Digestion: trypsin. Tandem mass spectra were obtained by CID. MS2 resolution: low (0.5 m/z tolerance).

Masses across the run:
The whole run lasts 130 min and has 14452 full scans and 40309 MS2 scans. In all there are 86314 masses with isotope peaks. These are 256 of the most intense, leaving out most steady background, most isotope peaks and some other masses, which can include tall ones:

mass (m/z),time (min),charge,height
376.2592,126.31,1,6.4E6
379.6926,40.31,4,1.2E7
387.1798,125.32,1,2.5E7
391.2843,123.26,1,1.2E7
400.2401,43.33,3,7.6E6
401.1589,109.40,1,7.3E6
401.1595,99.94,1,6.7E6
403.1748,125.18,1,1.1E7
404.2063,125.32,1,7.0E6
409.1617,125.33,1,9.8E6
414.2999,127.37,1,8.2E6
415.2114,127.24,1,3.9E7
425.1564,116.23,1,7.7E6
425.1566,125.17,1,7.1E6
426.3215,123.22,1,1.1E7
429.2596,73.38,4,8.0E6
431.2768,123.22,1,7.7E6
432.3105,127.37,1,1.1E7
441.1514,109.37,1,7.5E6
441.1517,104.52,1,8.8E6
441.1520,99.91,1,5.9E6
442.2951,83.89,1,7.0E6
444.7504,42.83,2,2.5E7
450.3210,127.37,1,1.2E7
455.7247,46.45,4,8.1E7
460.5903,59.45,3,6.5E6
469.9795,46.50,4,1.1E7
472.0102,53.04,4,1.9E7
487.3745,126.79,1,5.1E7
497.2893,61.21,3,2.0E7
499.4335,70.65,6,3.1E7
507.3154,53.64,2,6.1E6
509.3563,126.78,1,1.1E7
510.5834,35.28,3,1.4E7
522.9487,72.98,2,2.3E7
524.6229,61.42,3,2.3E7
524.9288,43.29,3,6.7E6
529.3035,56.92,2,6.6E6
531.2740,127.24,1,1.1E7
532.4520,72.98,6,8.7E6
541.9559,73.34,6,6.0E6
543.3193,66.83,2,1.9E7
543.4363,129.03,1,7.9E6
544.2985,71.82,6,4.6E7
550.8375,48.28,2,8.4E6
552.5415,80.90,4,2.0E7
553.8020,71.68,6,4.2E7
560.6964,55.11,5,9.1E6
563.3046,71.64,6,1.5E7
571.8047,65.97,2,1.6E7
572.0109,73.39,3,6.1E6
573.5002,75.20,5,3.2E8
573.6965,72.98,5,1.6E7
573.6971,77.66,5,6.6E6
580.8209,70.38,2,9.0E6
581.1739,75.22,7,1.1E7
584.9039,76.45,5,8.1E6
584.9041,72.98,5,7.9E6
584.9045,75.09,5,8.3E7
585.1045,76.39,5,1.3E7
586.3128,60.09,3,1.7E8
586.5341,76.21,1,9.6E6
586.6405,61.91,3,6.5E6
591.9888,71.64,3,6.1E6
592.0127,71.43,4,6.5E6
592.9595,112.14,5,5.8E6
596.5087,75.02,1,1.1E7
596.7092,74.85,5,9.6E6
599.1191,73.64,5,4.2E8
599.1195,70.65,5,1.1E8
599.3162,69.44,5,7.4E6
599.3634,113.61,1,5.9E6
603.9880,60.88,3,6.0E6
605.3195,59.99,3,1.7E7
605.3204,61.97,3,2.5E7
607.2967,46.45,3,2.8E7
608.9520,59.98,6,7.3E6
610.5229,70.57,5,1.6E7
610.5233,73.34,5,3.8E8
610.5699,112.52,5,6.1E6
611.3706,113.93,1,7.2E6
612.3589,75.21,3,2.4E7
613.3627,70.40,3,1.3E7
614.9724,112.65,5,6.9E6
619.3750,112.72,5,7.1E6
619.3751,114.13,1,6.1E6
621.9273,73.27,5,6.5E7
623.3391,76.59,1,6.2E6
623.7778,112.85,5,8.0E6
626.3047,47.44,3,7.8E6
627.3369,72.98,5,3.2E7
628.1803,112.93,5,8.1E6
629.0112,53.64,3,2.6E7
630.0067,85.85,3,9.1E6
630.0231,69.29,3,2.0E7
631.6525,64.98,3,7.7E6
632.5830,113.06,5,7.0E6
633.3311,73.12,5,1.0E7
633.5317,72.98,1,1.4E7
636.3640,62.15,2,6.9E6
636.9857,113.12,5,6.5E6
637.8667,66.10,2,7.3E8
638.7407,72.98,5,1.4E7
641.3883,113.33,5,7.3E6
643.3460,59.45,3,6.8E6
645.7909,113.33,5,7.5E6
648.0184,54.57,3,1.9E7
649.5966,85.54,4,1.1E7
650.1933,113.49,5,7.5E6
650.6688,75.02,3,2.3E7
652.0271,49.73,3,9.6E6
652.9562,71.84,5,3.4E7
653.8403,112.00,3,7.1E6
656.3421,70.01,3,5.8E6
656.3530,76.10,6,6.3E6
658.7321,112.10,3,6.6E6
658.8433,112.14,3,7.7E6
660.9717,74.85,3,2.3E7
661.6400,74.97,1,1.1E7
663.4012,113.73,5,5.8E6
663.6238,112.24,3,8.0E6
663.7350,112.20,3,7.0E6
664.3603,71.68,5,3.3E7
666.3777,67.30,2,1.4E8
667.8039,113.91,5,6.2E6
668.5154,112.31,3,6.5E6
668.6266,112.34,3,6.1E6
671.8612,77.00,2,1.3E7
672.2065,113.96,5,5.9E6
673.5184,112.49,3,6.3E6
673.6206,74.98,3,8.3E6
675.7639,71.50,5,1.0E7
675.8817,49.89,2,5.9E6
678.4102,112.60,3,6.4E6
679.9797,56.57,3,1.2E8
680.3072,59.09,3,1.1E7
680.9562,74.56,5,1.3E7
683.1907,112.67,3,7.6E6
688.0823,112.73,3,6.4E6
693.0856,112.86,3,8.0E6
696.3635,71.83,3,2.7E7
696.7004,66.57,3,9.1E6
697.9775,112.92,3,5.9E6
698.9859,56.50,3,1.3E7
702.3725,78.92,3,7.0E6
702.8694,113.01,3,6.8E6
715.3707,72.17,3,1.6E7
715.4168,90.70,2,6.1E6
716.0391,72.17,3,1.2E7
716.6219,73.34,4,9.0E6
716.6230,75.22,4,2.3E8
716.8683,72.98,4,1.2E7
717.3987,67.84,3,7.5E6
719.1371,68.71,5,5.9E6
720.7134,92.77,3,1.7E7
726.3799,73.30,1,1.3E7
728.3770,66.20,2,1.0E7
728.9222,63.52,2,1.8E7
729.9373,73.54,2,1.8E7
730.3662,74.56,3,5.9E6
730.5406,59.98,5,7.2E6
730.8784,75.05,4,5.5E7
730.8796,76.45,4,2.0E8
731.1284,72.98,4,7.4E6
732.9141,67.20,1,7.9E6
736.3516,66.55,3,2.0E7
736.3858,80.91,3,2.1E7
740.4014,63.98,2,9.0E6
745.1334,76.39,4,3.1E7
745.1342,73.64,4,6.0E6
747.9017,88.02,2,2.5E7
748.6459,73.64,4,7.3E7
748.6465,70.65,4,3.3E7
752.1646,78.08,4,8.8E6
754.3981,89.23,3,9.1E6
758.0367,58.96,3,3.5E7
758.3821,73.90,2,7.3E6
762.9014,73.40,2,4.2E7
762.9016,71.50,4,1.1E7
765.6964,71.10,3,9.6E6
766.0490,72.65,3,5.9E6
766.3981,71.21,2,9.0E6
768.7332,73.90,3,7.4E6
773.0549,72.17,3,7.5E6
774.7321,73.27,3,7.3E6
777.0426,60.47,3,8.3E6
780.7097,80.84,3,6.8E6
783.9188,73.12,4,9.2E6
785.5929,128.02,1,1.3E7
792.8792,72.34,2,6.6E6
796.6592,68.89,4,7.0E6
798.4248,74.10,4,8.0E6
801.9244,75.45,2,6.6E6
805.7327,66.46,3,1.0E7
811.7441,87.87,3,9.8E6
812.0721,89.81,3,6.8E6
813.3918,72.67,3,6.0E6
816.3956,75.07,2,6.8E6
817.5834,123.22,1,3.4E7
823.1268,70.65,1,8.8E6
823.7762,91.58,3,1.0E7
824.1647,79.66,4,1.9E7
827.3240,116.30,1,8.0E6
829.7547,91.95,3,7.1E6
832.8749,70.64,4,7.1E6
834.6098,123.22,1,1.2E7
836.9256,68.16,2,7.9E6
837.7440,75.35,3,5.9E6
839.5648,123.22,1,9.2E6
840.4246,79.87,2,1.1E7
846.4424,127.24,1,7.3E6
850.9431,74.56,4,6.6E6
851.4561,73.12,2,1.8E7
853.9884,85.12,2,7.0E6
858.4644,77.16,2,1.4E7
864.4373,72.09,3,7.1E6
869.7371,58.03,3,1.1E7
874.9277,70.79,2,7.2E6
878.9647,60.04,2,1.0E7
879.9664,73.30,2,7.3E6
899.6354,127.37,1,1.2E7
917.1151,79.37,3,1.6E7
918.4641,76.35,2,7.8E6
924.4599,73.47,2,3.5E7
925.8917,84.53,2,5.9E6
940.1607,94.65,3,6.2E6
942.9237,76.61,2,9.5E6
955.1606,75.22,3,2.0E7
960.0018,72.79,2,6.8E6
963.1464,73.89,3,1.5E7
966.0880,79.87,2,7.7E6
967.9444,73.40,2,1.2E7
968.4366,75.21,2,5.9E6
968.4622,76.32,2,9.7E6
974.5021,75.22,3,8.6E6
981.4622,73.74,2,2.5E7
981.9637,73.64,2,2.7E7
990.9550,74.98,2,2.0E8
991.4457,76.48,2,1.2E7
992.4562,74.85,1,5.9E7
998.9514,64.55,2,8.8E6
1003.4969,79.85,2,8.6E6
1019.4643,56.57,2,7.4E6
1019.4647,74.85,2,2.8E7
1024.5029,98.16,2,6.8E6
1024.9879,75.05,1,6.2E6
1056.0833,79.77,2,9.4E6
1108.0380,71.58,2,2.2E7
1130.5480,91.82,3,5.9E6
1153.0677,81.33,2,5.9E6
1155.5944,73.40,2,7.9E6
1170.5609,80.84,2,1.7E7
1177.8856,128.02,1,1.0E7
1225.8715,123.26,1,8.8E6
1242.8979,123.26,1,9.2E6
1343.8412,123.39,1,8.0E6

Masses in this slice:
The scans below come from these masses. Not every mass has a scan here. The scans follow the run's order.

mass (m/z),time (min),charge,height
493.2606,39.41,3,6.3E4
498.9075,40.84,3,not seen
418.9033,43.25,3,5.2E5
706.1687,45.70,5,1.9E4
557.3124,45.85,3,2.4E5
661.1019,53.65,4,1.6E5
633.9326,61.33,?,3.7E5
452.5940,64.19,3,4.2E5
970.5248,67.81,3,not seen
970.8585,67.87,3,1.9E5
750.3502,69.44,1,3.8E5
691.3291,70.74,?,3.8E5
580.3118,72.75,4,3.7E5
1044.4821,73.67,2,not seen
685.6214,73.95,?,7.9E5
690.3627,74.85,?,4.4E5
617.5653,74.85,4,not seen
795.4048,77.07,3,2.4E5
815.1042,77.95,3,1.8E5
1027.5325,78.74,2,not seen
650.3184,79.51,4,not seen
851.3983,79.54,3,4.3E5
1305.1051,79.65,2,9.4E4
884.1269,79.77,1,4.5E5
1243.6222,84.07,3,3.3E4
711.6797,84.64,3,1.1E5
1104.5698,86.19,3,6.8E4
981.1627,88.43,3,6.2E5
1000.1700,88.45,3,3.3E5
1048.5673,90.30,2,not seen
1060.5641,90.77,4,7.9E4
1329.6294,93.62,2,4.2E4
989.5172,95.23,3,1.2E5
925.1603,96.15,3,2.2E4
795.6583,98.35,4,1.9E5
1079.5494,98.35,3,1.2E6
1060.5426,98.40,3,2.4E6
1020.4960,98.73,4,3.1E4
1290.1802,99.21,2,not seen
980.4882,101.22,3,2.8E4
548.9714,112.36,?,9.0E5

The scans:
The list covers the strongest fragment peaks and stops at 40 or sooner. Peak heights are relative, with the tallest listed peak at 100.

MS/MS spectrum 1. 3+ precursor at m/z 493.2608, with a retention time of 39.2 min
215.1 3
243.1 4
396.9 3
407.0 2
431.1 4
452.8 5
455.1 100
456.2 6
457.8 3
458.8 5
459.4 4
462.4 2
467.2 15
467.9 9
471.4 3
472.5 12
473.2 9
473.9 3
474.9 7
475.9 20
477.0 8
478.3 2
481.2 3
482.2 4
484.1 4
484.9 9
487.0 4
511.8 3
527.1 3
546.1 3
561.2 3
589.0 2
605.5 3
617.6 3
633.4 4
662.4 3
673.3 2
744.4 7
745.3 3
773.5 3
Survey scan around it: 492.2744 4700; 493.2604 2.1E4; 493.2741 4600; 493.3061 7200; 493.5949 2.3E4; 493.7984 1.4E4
Peak assignments:
633.4 y11++
455.1 y12+++ +P
511.8 b9++
467.2 b8-H2O++
Leading candidate: DPPRWSVLAGHSR
Conf.: very likely

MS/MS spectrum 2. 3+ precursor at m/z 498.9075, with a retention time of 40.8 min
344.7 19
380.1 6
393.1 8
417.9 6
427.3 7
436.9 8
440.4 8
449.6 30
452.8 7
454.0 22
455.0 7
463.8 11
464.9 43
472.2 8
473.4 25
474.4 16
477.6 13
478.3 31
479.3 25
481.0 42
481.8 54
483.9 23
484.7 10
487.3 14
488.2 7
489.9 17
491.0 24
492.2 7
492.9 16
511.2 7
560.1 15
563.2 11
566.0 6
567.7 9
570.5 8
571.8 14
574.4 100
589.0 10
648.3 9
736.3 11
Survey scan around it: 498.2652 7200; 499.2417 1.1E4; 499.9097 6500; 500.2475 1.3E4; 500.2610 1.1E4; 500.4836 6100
Peak assignments:
736.3 y6
344.7 b5++
380.1 b6++ +A
454.0 b7++ +F
511.2 b8++ +D
492.9 parent-H2O+++
Leading candidate: [+57.0215]-HNLEHAFDVAER
Conf.: long shot
Competing matches: HNLEH[+57.0215]AFDVAER (long shot); H[+57.0215]NLEHAFDVAER (long shot)
Positional isomers that this scan does not fully resolve.

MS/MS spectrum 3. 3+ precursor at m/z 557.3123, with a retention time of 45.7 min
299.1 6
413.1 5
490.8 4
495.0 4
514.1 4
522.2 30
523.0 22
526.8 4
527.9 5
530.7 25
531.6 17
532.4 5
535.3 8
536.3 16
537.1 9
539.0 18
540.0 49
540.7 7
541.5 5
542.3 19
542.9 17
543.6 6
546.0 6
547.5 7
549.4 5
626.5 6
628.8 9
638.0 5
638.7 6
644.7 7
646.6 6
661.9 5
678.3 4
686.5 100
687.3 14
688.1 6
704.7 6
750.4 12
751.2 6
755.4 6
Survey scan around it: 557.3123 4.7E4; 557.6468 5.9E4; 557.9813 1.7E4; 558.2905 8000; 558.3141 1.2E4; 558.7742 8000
Peak assignments:
628.8 y10++
686.5 y11++ +D
750.4 y12++ +K
626.5 b5
Leading candidate: [+57.0215]-LKDVLLQVEDERR
Conf.: long shot

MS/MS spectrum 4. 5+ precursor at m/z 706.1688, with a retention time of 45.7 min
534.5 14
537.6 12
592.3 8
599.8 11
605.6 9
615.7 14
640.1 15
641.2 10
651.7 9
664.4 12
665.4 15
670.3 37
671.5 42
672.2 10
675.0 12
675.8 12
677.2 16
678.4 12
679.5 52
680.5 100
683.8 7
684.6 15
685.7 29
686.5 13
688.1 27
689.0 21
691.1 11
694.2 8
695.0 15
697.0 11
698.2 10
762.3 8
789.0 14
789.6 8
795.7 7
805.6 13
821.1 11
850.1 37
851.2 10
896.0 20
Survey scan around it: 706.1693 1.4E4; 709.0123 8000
Peak assignments: no ion series assigned
Leading candidate: no confident match

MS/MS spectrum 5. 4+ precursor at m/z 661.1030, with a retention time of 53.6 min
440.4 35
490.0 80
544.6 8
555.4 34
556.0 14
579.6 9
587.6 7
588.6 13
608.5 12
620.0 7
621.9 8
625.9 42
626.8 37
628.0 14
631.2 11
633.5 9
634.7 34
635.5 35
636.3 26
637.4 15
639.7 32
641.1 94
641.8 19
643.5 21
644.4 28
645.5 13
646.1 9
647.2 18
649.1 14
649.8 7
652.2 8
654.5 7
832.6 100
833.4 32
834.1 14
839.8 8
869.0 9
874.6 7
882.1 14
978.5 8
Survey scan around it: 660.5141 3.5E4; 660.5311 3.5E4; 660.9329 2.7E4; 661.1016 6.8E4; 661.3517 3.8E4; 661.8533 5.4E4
Peak assignments:
832.6 y15++
555.4 y15+++
882.1 y16++ +V
588.6 y16+++
652.2 b6
440.4 b8++ +QV
978.5 b9 +V
490.0 b9++
Leading candidate: RLPGDIQVVPIGVGPHANM[+15.9949]QELER
Conf.: toss-up

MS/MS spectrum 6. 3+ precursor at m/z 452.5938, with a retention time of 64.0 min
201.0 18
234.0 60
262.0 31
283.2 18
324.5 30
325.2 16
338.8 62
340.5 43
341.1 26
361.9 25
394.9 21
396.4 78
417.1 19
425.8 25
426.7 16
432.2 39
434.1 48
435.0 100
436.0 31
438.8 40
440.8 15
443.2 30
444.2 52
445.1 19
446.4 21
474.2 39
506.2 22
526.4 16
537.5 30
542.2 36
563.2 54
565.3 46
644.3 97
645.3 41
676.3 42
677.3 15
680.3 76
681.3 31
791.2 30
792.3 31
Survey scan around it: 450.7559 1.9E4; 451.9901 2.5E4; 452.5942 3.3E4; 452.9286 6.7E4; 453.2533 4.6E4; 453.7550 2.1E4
Peak assignments:
565.3 y5
283.2 y5++
680.3 y6 +D
340.5 y6++
425.8 y8++ +GI
506.2 b4
563.2 b5 +G
676.3 b6 +I
338.8 b6++
791.2 b7 +D
396.4 b7++
526.4 b9++ +IF
677.3 b6 13C
681.3 y6 13C
Leading candidate: [+57.0215]-VHLVGIDIFTGK
Conf.: long shot
Competing matches: VH[+57.0215]LVGIDIFTGK (long shot)
Positional isomers that this scan does not fully resolve.

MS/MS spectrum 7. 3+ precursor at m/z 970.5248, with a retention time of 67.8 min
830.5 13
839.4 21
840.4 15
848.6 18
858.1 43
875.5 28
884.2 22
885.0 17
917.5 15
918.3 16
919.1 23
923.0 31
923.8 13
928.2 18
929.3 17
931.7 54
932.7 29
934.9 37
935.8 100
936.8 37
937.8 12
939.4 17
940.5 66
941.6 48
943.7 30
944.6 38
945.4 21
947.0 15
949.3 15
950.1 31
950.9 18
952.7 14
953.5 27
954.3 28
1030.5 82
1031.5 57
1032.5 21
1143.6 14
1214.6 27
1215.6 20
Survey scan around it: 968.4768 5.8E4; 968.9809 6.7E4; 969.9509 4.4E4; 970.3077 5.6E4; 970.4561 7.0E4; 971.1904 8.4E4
Peak assignments:
1030.5 y9
1143.6 y10 +L
1214.6 y11 +A
848.6 b17++
884.2 b18++ +A
940.5 b19++ +L
1031.5 y9 13C
1215.6 y11 13C
Leading candidate: QTVNRGPGLGSTQGQTIALPAQGLIEFR
Conf.: toss-up

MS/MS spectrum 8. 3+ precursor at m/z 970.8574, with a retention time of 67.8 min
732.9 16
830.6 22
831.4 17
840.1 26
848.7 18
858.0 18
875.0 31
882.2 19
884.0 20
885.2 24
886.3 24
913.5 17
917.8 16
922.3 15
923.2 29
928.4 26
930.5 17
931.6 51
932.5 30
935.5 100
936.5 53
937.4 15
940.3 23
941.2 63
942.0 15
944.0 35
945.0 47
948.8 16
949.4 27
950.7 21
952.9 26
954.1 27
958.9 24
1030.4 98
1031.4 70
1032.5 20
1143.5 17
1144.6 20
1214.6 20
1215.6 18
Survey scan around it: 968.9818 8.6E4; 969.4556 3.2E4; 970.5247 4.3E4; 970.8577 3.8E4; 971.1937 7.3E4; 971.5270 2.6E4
Peak assignments:
1030.4 y9
1143.5 y10 +L
1214.6 y11 +A
923.2 b9
848.7 b17++
884.0 b18++ +A
875.0 b18-H2O++
931.6 b19-H2O++
1031.4 y9 13C
1215.6 y11 13C
Leading candidate: QTVNRGPGLGSTQGQTIALPAQGLIEFR as its M+1 isotope
Conf.: toss-up

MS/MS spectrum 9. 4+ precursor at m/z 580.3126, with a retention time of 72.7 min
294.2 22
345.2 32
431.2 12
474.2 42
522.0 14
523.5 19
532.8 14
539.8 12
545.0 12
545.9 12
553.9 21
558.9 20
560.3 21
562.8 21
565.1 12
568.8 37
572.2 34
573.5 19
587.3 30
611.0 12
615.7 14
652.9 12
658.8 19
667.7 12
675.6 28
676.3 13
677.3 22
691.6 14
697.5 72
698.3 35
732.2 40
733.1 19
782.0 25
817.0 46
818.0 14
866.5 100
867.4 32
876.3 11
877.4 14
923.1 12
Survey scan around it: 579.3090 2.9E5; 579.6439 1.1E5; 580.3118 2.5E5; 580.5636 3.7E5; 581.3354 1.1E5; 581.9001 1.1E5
Peak assignments:
345.2 y3 +GIR
474.2 y4 +E
587.3 y5 +L
294.2 y5++
697.5 y18+++
817.0 b14++
866.5 b15++ +V
923.1 b16++ +L
Leading candidate: LDPHLVLDQLRC[+57.0215]N[+0.9840]GVLEGIR
Conf.: toss-up
Competing matches: LDPHLVLDQLR[+0.9840]C[+57.0215]NGVLEGIR (long shot); LDPHLVLDQ[+0.9840]LRC[+57.0215]NGVLEGIR (long shot)
Positional isomers that this scan does not fully resolve.

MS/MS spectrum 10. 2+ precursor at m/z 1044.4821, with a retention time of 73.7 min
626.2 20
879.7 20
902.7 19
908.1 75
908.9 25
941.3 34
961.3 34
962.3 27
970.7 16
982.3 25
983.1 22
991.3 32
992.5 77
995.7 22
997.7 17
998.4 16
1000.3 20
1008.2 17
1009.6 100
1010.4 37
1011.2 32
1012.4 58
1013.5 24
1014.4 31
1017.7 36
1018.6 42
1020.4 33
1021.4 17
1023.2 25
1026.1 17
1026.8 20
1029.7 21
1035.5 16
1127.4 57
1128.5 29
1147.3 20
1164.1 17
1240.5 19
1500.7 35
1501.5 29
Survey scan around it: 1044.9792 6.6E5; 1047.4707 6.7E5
Peak assignments:
626.2 y5
941.3 y8 +SLD
1127.4 y9 +W
1240.5 y10 +I
1500.7 y12 +PY
908.1 y15++ +GPC[+57.0215]
961.3 b8
1147.3 b9 +W
1035.5 parent-H2O++
1128.5 y9 13C
1501.5 y12 13C
Leading candidate: C[+57.0215]LGPC[+57.0215]PYIWSLDTQYSK
Conf.: very likely

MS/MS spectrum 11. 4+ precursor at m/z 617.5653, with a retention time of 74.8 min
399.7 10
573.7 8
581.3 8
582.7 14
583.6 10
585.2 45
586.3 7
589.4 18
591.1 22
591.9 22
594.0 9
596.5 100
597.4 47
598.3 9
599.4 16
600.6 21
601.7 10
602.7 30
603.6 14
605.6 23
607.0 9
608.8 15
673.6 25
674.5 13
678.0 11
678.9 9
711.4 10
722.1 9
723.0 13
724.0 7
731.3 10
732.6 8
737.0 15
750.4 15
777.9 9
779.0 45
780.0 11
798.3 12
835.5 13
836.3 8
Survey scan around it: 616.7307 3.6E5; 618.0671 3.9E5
Peak assignments: no ion series assigned
Leading candidate: none found

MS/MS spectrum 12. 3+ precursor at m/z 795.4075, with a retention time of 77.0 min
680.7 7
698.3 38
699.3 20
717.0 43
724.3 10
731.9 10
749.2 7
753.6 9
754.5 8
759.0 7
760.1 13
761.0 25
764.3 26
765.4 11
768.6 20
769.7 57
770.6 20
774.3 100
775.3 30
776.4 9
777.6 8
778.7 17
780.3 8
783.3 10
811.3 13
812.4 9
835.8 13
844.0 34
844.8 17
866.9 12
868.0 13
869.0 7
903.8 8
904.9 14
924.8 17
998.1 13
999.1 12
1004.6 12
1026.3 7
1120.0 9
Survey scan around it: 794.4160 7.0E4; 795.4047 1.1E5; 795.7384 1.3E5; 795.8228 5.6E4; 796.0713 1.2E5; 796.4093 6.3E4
Peak assignments:
698.3 y6
1026.3 y9 +SQL
868.0 y14++
924.8 y15++ +L
998.1 y16++ +F
764.3 b7
844.0 b14++
1004.6 b17-H2O++
811.3 y7 or y13++
699.3 y6 13C
765.4 b7 13C
Leading candidate: FGNAFLNRFMC[+57.0215]SQLPNQVLK
Conf.: very likely

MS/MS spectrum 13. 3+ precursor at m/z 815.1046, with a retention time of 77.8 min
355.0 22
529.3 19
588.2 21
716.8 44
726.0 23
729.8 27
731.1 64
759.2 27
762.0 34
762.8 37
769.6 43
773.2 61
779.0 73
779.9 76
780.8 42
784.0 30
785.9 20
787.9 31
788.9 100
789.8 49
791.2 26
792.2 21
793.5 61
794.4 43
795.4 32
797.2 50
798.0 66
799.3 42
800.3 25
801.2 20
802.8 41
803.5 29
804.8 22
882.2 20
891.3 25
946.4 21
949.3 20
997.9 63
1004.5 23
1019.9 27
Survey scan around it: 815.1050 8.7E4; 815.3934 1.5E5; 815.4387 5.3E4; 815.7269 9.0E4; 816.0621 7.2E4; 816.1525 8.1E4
Peak assignments: no ion series assigned
Leading candidate: no confident match

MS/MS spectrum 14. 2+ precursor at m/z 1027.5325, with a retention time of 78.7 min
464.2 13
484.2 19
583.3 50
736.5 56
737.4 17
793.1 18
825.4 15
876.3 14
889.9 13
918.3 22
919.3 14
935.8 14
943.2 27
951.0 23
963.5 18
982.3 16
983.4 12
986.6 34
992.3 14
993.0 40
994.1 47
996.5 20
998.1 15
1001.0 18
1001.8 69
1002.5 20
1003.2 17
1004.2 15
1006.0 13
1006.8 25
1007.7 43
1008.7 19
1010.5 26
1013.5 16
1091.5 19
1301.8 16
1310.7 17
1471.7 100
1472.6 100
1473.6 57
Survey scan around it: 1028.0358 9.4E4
Peak assignments:
876.3 y7
1091.5 y10 +AGS
1471.7 y13 +PPW
736.5 y13++
793.1 y14++ +L
583.3 b6
1002.5 y9-H2O
963.5 y8 or b9
1472.6 y13 13C
Leading candidate: VGDVVLPPWAGSPEDFIQK
Conf.: very likely

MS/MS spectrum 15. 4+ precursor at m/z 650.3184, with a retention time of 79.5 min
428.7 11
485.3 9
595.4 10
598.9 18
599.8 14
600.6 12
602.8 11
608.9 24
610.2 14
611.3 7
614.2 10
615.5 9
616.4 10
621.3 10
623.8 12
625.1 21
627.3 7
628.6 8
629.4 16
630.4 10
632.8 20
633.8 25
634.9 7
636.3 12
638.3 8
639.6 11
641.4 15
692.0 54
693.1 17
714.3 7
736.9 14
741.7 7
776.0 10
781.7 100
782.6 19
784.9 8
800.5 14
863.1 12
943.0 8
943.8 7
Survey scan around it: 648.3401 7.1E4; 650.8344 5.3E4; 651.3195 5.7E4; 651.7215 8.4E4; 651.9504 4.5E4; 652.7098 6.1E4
Peak assignments:
485.3 y8++
598.9 y10++ +NL
692.0 y11++ +W
943.0 y15++
714.3 b6
608.9 b10++
863.1 y14++ or b14-H2O++
Leading candidate: [+57.0215]-GRWGTVC[+57.0215]DNLWNLLDAHVVC[+57.0215]R
Conf.: long shot

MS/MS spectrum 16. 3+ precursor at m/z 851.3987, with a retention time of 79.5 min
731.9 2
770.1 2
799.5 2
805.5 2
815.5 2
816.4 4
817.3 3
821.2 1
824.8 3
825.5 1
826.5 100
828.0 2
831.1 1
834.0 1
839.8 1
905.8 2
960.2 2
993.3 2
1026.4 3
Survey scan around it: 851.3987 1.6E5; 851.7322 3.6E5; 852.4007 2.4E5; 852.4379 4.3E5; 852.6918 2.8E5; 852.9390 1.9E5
Peak assignments:
993.3 b19++
Leading candidate: AVLTSQETLFGGSDC[+57.0215]TGNFC[+57.0215]LFK
Conf.: toss-up

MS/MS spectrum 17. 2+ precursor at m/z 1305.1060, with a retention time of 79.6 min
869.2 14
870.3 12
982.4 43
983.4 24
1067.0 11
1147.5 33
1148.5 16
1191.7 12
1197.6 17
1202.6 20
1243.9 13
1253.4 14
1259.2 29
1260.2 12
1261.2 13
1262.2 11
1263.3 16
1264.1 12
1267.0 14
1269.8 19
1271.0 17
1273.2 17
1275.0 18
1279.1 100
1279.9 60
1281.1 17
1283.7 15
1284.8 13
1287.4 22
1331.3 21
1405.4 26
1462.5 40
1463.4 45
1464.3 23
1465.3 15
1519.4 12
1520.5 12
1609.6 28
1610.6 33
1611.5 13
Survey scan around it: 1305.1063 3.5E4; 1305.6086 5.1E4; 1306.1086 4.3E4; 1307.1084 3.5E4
Peak assignments:
1405.4 y12
1462.5 y13 +G
1609.6 y14 +F
1147.5 b10
982.4 b9-H2O
1148.5 b10 13C
1610.6 y14 13C
Leading candidate: [+57.0215]-AVLTSQETLFGGSDC[+57.0215]TGNFC[+57.0215]LFK
Conf.: toss-up

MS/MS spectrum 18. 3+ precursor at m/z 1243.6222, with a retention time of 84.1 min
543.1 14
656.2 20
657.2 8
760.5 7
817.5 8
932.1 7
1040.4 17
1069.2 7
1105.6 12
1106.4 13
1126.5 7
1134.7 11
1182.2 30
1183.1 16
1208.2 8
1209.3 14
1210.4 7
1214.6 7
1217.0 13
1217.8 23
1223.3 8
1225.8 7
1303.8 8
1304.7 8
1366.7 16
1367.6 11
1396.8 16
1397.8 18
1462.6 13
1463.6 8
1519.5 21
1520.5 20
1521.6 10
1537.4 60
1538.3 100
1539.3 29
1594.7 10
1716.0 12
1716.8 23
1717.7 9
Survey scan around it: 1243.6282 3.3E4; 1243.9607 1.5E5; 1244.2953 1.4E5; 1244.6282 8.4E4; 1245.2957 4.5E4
Peak assignments:
1462.6 y12
1519.5 y13 +G
760.5 y13++
1069.2 y19++
1182.2 y21++ +PQ
1303.8 y23++ +SR
1396.8 y25++ +SV
1537.4 y28++ +PAL
1716.0 y31++ +DEI
543.1 b4
656.2 b5 +I
1366.7 b12
932.1 b17++
1538.3 b28++
1106.4 b10-NH3
1040.4 b19-NH3++ or b19-H2O++
1105.6 b20++ or b10-H2O
657.2 b5 13C
1367.6 b12 13C
1520.5 y13 13C
Leading candidate: [+57.0215]-IQDEIPALSVSRPQTGLSFLGPEPEDLEDLYSR
Conf.: toss-up

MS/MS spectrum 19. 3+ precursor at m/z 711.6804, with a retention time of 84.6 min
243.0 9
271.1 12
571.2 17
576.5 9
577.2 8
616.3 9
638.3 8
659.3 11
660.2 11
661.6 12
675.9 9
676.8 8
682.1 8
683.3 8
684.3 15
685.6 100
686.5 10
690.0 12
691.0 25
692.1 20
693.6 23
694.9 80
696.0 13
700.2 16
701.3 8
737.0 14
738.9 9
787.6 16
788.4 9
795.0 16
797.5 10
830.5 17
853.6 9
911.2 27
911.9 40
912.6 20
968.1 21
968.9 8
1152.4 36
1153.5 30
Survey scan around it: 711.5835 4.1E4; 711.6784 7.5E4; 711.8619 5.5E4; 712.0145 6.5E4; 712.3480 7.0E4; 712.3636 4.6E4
Peak assignments:
571.2 y5
684.3 y6 +I
797.5 y7 +L
616.3 y11++
795.0 y14++ +LED
968.1 y17++ +FQA
787.6 b7
911.9 b17++
830.5 y15++ or b15-H2O++
788.4 b7 13C
Leading candidate: PTFQALEDFGTELIDSGHR
Conf.: very likely

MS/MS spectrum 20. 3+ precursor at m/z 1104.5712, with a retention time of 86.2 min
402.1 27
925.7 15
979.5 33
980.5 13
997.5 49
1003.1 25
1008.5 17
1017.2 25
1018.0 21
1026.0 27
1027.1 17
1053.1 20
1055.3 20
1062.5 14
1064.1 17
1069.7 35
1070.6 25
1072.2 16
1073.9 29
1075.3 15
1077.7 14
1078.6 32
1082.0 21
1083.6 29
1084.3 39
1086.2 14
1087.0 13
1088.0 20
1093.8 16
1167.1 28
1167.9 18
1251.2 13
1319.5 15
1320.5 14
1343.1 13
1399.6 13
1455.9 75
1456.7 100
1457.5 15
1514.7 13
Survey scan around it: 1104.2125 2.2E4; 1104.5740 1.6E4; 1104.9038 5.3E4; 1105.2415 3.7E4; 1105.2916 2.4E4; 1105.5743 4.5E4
Peak assignments:
402.1 y4
997.5 y18++
1167.1 y21++ +NPE
979.5 b8
1093.8 b9 +N
1319.5 b11 +PE
925.7 b16++
1082.0 b19++ +SLL
1455.9 b25++
1456.7 b13-NH3
1399.6 b12-NH3 or b24++
980.5 b8 13C
1320.5 b11 13C
1457.5 b13-NH3 13C
Leading candidate: [+57.0215]-RVYGSFLVNPEPGYNVSLLYDLENLPASK
Conf.: long shot

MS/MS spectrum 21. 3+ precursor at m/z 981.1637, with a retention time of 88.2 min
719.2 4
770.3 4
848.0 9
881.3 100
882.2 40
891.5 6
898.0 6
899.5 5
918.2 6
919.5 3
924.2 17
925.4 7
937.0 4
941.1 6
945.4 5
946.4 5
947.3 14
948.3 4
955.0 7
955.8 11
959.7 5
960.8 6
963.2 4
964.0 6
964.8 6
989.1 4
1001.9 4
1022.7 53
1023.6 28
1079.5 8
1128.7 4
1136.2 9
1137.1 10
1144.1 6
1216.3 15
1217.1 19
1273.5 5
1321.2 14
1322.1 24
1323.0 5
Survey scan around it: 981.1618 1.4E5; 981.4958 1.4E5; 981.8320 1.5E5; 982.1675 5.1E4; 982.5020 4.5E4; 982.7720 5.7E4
Peak assignments:
1022.7 y17++
1079.5 y18++ +I
1136.2 y19++ +N
1216.3 y20++ +C[+57.0215]
1321.2 y22++ +PL
881.3 y22+++
924.2 y23+++ +Q
Leading candidate: GDQPLC[+57.0215]NIPIENILAVERLEEESFR
Conf.: toss-up

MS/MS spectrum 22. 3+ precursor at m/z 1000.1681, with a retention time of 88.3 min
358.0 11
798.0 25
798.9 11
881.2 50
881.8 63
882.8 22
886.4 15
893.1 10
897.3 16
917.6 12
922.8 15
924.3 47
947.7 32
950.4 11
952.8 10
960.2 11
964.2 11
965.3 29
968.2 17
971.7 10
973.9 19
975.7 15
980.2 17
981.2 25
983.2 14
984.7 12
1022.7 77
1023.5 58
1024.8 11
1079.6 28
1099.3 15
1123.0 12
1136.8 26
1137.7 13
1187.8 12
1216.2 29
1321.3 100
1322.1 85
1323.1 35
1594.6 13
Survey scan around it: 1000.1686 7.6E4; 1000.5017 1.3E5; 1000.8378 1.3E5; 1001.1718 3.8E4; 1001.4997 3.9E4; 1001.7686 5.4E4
Peak assignments:
917.6 y15++
973.9 y16++ +I
1022.7 y17++ +P
1216.2 y20++ +C[+57.0215]NI
1321.3 y22++ +PL
881.2 y22+++
924.3 y23+++ +Q
358.0 b3 +[+57.0215]-GDQ
Leading candidate: [+57.0215]-GDQPLC[+57.0215]NIPIENILAVERLEEESFR
Conf.: long shot
Competing matches: GD[+57.0215]QPLC[+57.0215]NIPIENILAVERLEEESFR (long shot)
Positional isomers that this scan does not fully resolve.

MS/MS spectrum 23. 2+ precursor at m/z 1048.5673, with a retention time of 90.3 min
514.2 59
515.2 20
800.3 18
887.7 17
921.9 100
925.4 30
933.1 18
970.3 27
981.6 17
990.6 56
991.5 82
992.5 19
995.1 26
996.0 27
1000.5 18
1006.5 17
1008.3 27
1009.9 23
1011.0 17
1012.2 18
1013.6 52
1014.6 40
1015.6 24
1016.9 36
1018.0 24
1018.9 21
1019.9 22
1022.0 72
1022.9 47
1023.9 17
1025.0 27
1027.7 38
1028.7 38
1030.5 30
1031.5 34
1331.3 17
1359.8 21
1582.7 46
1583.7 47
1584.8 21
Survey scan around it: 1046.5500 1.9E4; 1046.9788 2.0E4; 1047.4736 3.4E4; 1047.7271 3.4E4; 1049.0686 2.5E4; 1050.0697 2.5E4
Peak assignments: no ion series assigned
Leading candidate: unidentified

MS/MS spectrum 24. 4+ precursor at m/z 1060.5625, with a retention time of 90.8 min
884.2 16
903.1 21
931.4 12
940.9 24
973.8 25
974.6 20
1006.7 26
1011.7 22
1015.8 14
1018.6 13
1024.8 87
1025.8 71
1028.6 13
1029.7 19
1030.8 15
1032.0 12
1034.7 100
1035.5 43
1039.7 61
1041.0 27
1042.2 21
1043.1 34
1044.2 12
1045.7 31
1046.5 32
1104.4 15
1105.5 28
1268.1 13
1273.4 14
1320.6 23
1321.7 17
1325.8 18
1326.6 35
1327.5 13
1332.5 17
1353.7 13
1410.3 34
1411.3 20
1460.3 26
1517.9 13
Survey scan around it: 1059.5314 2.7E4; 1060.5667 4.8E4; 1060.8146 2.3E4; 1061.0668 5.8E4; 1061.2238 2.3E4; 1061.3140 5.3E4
Peak assignments: no ion series assigned
Leading candidate: unknown

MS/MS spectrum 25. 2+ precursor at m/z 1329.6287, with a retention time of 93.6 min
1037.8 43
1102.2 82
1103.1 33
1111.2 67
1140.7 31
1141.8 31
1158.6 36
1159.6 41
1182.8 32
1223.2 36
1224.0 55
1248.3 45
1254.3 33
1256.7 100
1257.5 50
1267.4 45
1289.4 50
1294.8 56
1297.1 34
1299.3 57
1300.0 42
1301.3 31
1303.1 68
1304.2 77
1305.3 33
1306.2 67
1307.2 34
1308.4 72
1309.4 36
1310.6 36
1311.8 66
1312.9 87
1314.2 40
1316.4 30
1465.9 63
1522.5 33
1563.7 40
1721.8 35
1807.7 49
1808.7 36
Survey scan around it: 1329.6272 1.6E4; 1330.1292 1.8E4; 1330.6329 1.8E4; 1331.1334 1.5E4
Peak assignments:
1102.2 y20++
1158.6 y21++ +I
1223.2 y22++ +E
Leading candidate: [+57.0215]-GVEIEGPLSAQTNWDIAHMISGFE
Conf.: long shot

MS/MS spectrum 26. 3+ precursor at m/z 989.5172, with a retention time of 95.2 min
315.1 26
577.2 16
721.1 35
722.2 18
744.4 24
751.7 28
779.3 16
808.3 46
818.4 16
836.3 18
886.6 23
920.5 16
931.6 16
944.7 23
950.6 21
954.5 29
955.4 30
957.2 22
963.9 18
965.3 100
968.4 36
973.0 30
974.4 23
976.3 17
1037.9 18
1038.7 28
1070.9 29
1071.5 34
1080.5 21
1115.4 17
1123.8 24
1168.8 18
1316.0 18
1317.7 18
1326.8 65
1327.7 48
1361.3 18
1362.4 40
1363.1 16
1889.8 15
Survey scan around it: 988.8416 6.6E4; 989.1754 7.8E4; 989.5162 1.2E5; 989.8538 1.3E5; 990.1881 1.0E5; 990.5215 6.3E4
Peak assignments: no ion series assigned
Leading candidate: no reliable match

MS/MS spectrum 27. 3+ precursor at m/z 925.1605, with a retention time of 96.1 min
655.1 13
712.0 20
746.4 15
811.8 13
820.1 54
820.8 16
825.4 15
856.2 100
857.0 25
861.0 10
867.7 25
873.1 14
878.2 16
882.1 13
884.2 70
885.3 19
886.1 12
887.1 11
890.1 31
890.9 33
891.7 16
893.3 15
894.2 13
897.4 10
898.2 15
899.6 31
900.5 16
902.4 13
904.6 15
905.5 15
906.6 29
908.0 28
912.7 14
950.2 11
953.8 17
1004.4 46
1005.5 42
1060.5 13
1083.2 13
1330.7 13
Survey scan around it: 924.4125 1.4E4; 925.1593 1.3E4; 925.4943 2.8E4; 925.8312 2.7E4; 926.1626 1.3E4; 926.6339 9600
Peak assignments:
1004.4 y9
655.1 b5
825.4 b7 +GL
1083.2 b19++
746.4 b13-H2O++
820.1 b14-H2O++
Leading candidate: [+57.0215]-NLQELGLNQNQLSFLPANLFSSLR
Conf.: long shot

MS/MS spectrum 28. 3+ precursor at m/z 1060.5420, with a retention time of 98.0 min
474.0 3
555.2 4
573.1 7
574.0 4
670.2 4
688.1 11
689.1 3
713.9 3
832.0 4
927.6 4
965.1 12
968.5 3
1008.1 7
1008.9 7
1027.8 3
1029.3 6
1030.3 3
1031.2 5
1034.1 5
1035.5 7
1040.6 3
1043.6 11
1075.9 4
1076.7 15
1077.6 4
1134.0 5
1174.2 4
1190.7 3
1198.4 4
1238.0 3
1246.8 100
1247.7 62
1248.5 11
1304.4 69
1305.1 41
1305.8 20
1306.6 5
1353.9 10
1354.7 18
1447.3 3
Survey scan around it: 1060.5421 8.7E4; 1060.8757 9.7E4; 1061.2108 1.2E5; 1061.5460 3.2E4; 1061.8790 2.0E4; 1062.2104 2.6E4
Peak assignments:
713.9 y15++
927.6 y19++
1075.9 y22++ +PTV
1198.4 y24++ +ED
1246.8 y25++ +P
1304.4 y26++ +D
1353.9 y27++ +V
965.1 y28+++ +W
474.0 b4
573.1 b5 +V
688.1 b6 +D
1029.3 b9 +PED
555.2 b5-H2O
670.2 b6-H2O
689.1 b6 13C
1030.3 b9 13C
Leading candidate: GTEWVDPEDPTVIAENELLGAAAAIEAAAKK
Conf.: very likely

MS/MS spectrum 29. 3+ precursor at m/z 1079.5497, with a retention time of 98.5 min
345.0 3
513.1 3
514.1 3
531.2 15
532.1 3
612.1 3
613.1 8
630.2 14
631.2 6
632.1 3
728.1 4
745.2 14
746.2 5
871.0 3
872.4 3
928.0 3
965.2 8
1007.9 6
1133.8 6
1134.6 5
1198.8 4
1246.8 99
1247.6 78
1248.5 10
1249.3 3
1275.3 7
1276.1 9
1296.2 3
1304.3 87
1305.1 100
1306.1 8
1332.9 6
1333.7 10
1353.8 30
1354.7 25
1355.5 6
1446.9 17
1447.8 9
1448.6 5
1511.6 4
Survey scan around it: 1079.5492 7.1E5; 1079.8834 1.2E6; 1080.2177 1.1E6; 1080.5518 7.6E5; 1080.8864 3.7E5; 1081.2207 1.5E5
Peak assignments:
872.4 y9
871.0 y18++
928.0 y19++ +I
1133.8 y23++
1246.8 y25++ +PE
1304.3 y26++ +D
1353.8 y27++ +V
1446.9 y28++ +W
1007.9 y29+++ +E
345.0 b3 +[+57.0215]-GTE
531.2 b4 +W
630.2 b5 +V
745.2 b6 +D
513.1 b4-H2O
612.1 b5-H2O
532.1 b4 13C
631.2 b5 13C
746.2 b6 13C
Leading candidate: [+57.0215]-GTEWVDPEDPTVIAENELLGAAAAIEAAAKK
Conf.: long shot

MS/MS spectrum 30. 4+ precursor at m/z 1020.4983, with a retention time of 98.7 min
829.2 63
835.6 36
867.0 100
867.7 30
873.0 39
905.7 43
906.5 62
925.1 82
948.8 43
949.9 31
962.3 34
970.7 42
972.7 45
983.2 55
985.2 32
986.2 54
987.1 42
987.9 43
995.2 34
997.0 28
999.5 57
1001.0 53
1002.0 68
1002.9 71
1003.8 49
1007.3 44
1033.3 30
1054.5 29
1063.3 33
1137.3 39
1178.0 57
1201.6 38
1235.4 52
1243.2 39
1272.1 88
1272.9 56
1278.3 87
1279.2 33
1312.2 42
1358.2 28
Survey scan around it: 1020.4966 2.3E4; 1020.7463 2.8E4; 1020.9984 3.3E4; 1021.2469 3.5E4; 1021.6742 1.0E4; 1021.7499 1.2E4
Peak assignments:
1033.3 y9
1235.4 y11 +DS
970.7 b17++
1137.3 b20++ +SVF
1201.6 b21++ +E
1358.2 b24++ +TLV
1054.5 b19-H2O++
Leading candidate: [+57.0215]-AHFNLDESGVLSLDRVESVFETLVEDSPEEESTLTK
Conf.: long shot
Competing matches: AH[+57.0215]FNLDESGVLSLDRVESVFETLVEDSPEEESTLTK (long shot)
Positional isomers that this scan does not fully resolve.

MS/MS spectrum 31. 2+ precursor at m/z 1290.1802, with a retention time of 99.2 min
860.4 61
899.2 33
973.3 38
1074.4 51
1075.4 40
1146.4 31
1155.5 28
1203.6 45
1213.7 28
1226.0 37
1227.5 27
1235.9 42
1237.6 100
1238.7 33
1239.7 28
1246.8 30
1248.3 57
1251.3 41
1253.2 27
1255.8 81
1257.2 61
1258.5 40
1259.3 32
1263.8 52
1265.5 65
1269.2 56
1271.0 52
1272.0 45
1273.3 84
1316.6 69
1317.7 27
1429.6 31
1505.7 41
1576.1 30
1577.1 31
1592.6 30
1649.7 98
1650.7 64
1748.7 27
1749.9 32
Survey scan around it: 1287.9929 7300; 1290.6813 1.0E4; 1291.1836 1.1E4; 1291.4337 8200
Peak assignments:
860.4 y9
973.3 y10 +L
1074.4 y11 +T
1203.6 y12 +E
1316.6 y13 +L
1429.6 y14 +L
1592.6 y15 +Y
1649.7 y16 +G
1748.7 y17 +V
1505.7 b14
1075.4 y11 13C
1317.7 y13 13C
1650.7 y16 13C
1749.9 y17 13C
Leading candidate: TTC[+57.0215]VQAGLVGYLLETLNTGTALGAR
Conf.: very likely

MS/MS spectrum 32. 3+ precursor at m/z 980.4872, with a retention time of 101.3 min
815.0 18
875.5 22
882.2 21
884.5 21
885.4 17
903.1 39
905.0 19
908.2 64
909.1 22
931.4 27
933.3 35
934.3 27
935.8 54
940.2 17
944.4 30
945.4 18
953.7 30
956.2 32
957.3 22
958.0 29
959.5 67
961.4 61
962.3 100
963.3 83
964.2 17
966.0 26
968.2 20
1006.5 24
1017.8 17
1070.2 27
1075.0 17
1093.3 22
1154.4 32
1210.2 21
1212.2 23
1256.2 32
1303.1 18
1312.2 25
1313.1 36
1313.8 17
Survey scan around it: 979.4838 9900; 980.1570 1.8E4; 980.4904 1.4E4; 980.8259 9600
Peak assignments:
959.5 y8
961.4 y17++
1017.8 y18++ +L
1154.4 y20++ +C[+57.0215]L
1312.2 y23++ +NSD
908.2 y24+++ +V
933.3 b17++
Leading candidate: SEVNSDC[+57.0215]LLDGLDALVYDLDFPALRK as its M+1 isotope
Conf.: toss-up

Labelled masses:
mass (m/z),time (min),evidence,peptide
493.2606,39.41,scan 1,DPPRWSVLAGHSR
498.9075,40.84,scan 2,[+57.0215]-HNLEHAFDVAER (only a guess)
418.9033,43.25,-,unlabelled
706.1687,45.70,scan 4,unlabelled
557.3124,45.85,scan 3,[+57.0215]-LKDVLLQVEDERR (only a guess)
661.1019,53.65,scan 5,RLPGDIQVVPIGVGPHANM[+15.9949]QELER (uncertain)
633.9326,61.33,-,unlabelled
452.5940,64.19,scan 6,[+57.0215]-VHLVGIDIFTGK (only a guess)
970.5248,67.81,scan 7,QTVNRGPGLGSTQGQTIALPAQGLIEFR (uncertain)
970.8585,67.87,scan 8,QTVNRGPGLGSTQGQTIALPAQGLIEFR as its M+1 isotope (only a guess)
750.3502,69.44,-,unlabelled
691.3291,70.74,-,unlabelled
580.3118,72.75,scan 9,LDPHLVLDQLRC[+57.0215]N[+0.9840]GVLEGIR (site uncertain)
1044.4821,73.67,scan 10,C[+57.0215]LGPC[+57.0215]PYIWSLDTQYSK
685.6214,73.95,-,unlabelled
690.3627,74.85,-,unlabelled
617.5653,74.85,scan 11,unlabelled
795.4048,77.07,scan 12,FGNAFLNRFMC[+57.0215]SQLPNQVLK
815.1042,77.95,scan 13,unlabelled
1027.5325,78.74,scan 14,VGDVVLPPWAGSPEDFIQK
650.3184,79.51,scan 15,[+57.0215]-GRWGTVC[+57.0215]DNLWNLLDAHVVC[+57.0215]R (only a guess)
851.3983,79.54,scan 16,AVLTSQETLFGGSDC[+57.0215]TGNFC[+57.0215]LFK (uncertain)
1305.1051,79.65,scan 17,[+57.0215]-AVLTSQETLFGGSDC[+57.0215]TGNFC[+57.0215]LFK (only a guess)
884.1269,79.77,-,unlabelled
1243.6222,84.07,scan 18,[+57.0215]-IQDEIPALSVSRPQTGLSFLGPEPEDLEDLYSR (only a guess)
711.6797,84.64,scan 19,PTFQALEDFGTELIDSGHR
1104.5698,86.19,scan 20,[+57.0215]-RVYGSFLVNPEPGYNVSLLYDLENLPASK (only a guess)
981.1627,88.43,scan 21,GDQPLC[+57.0215]NIPIENILAVERLEEESFR (uncertain)
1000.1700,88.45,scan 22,[+57.0215]-GDQPLC[+57.0215]NIPIENILAVERLEEESFR (only a guess)
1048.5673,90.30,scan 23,unlabelled
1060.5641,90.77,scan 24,unlabelled
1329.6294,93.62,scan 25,[+57.0215]-GVEIEGPLSAQTNWDIAHMISGFE (only a guess)
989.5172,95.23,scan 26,unlabelled
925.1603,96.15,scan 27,[+57.0215]-NLQELGLNQNQLSFLPANLFSSLR (only a guess)
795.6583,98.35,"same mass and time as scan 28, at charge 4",GTEWVDPEDPTVIAENELLGAAAAIEAAAKK
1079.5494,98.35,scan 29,[+57.0215]-GTEWVDPEDPTVIAENELLGAAAAIEAAAKK (only a guess)
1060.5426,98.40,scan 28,GTEWVDPEDPTVIAENELLGAAAAIEAAAKK
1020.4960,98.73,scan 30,[+57.0215]-AHFNLDESGVLSLDRVESVFETLVEDSPEEESTLTK (only a guess)
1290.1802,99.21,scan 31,TTC[+57.0215]VQAGLVGYLLETLNTGTALGAR
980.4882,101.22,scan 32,SEVNSDC[+57.0215]LLDGLDALVYDLDFPALRK as its M+1 isotope (only a guess)
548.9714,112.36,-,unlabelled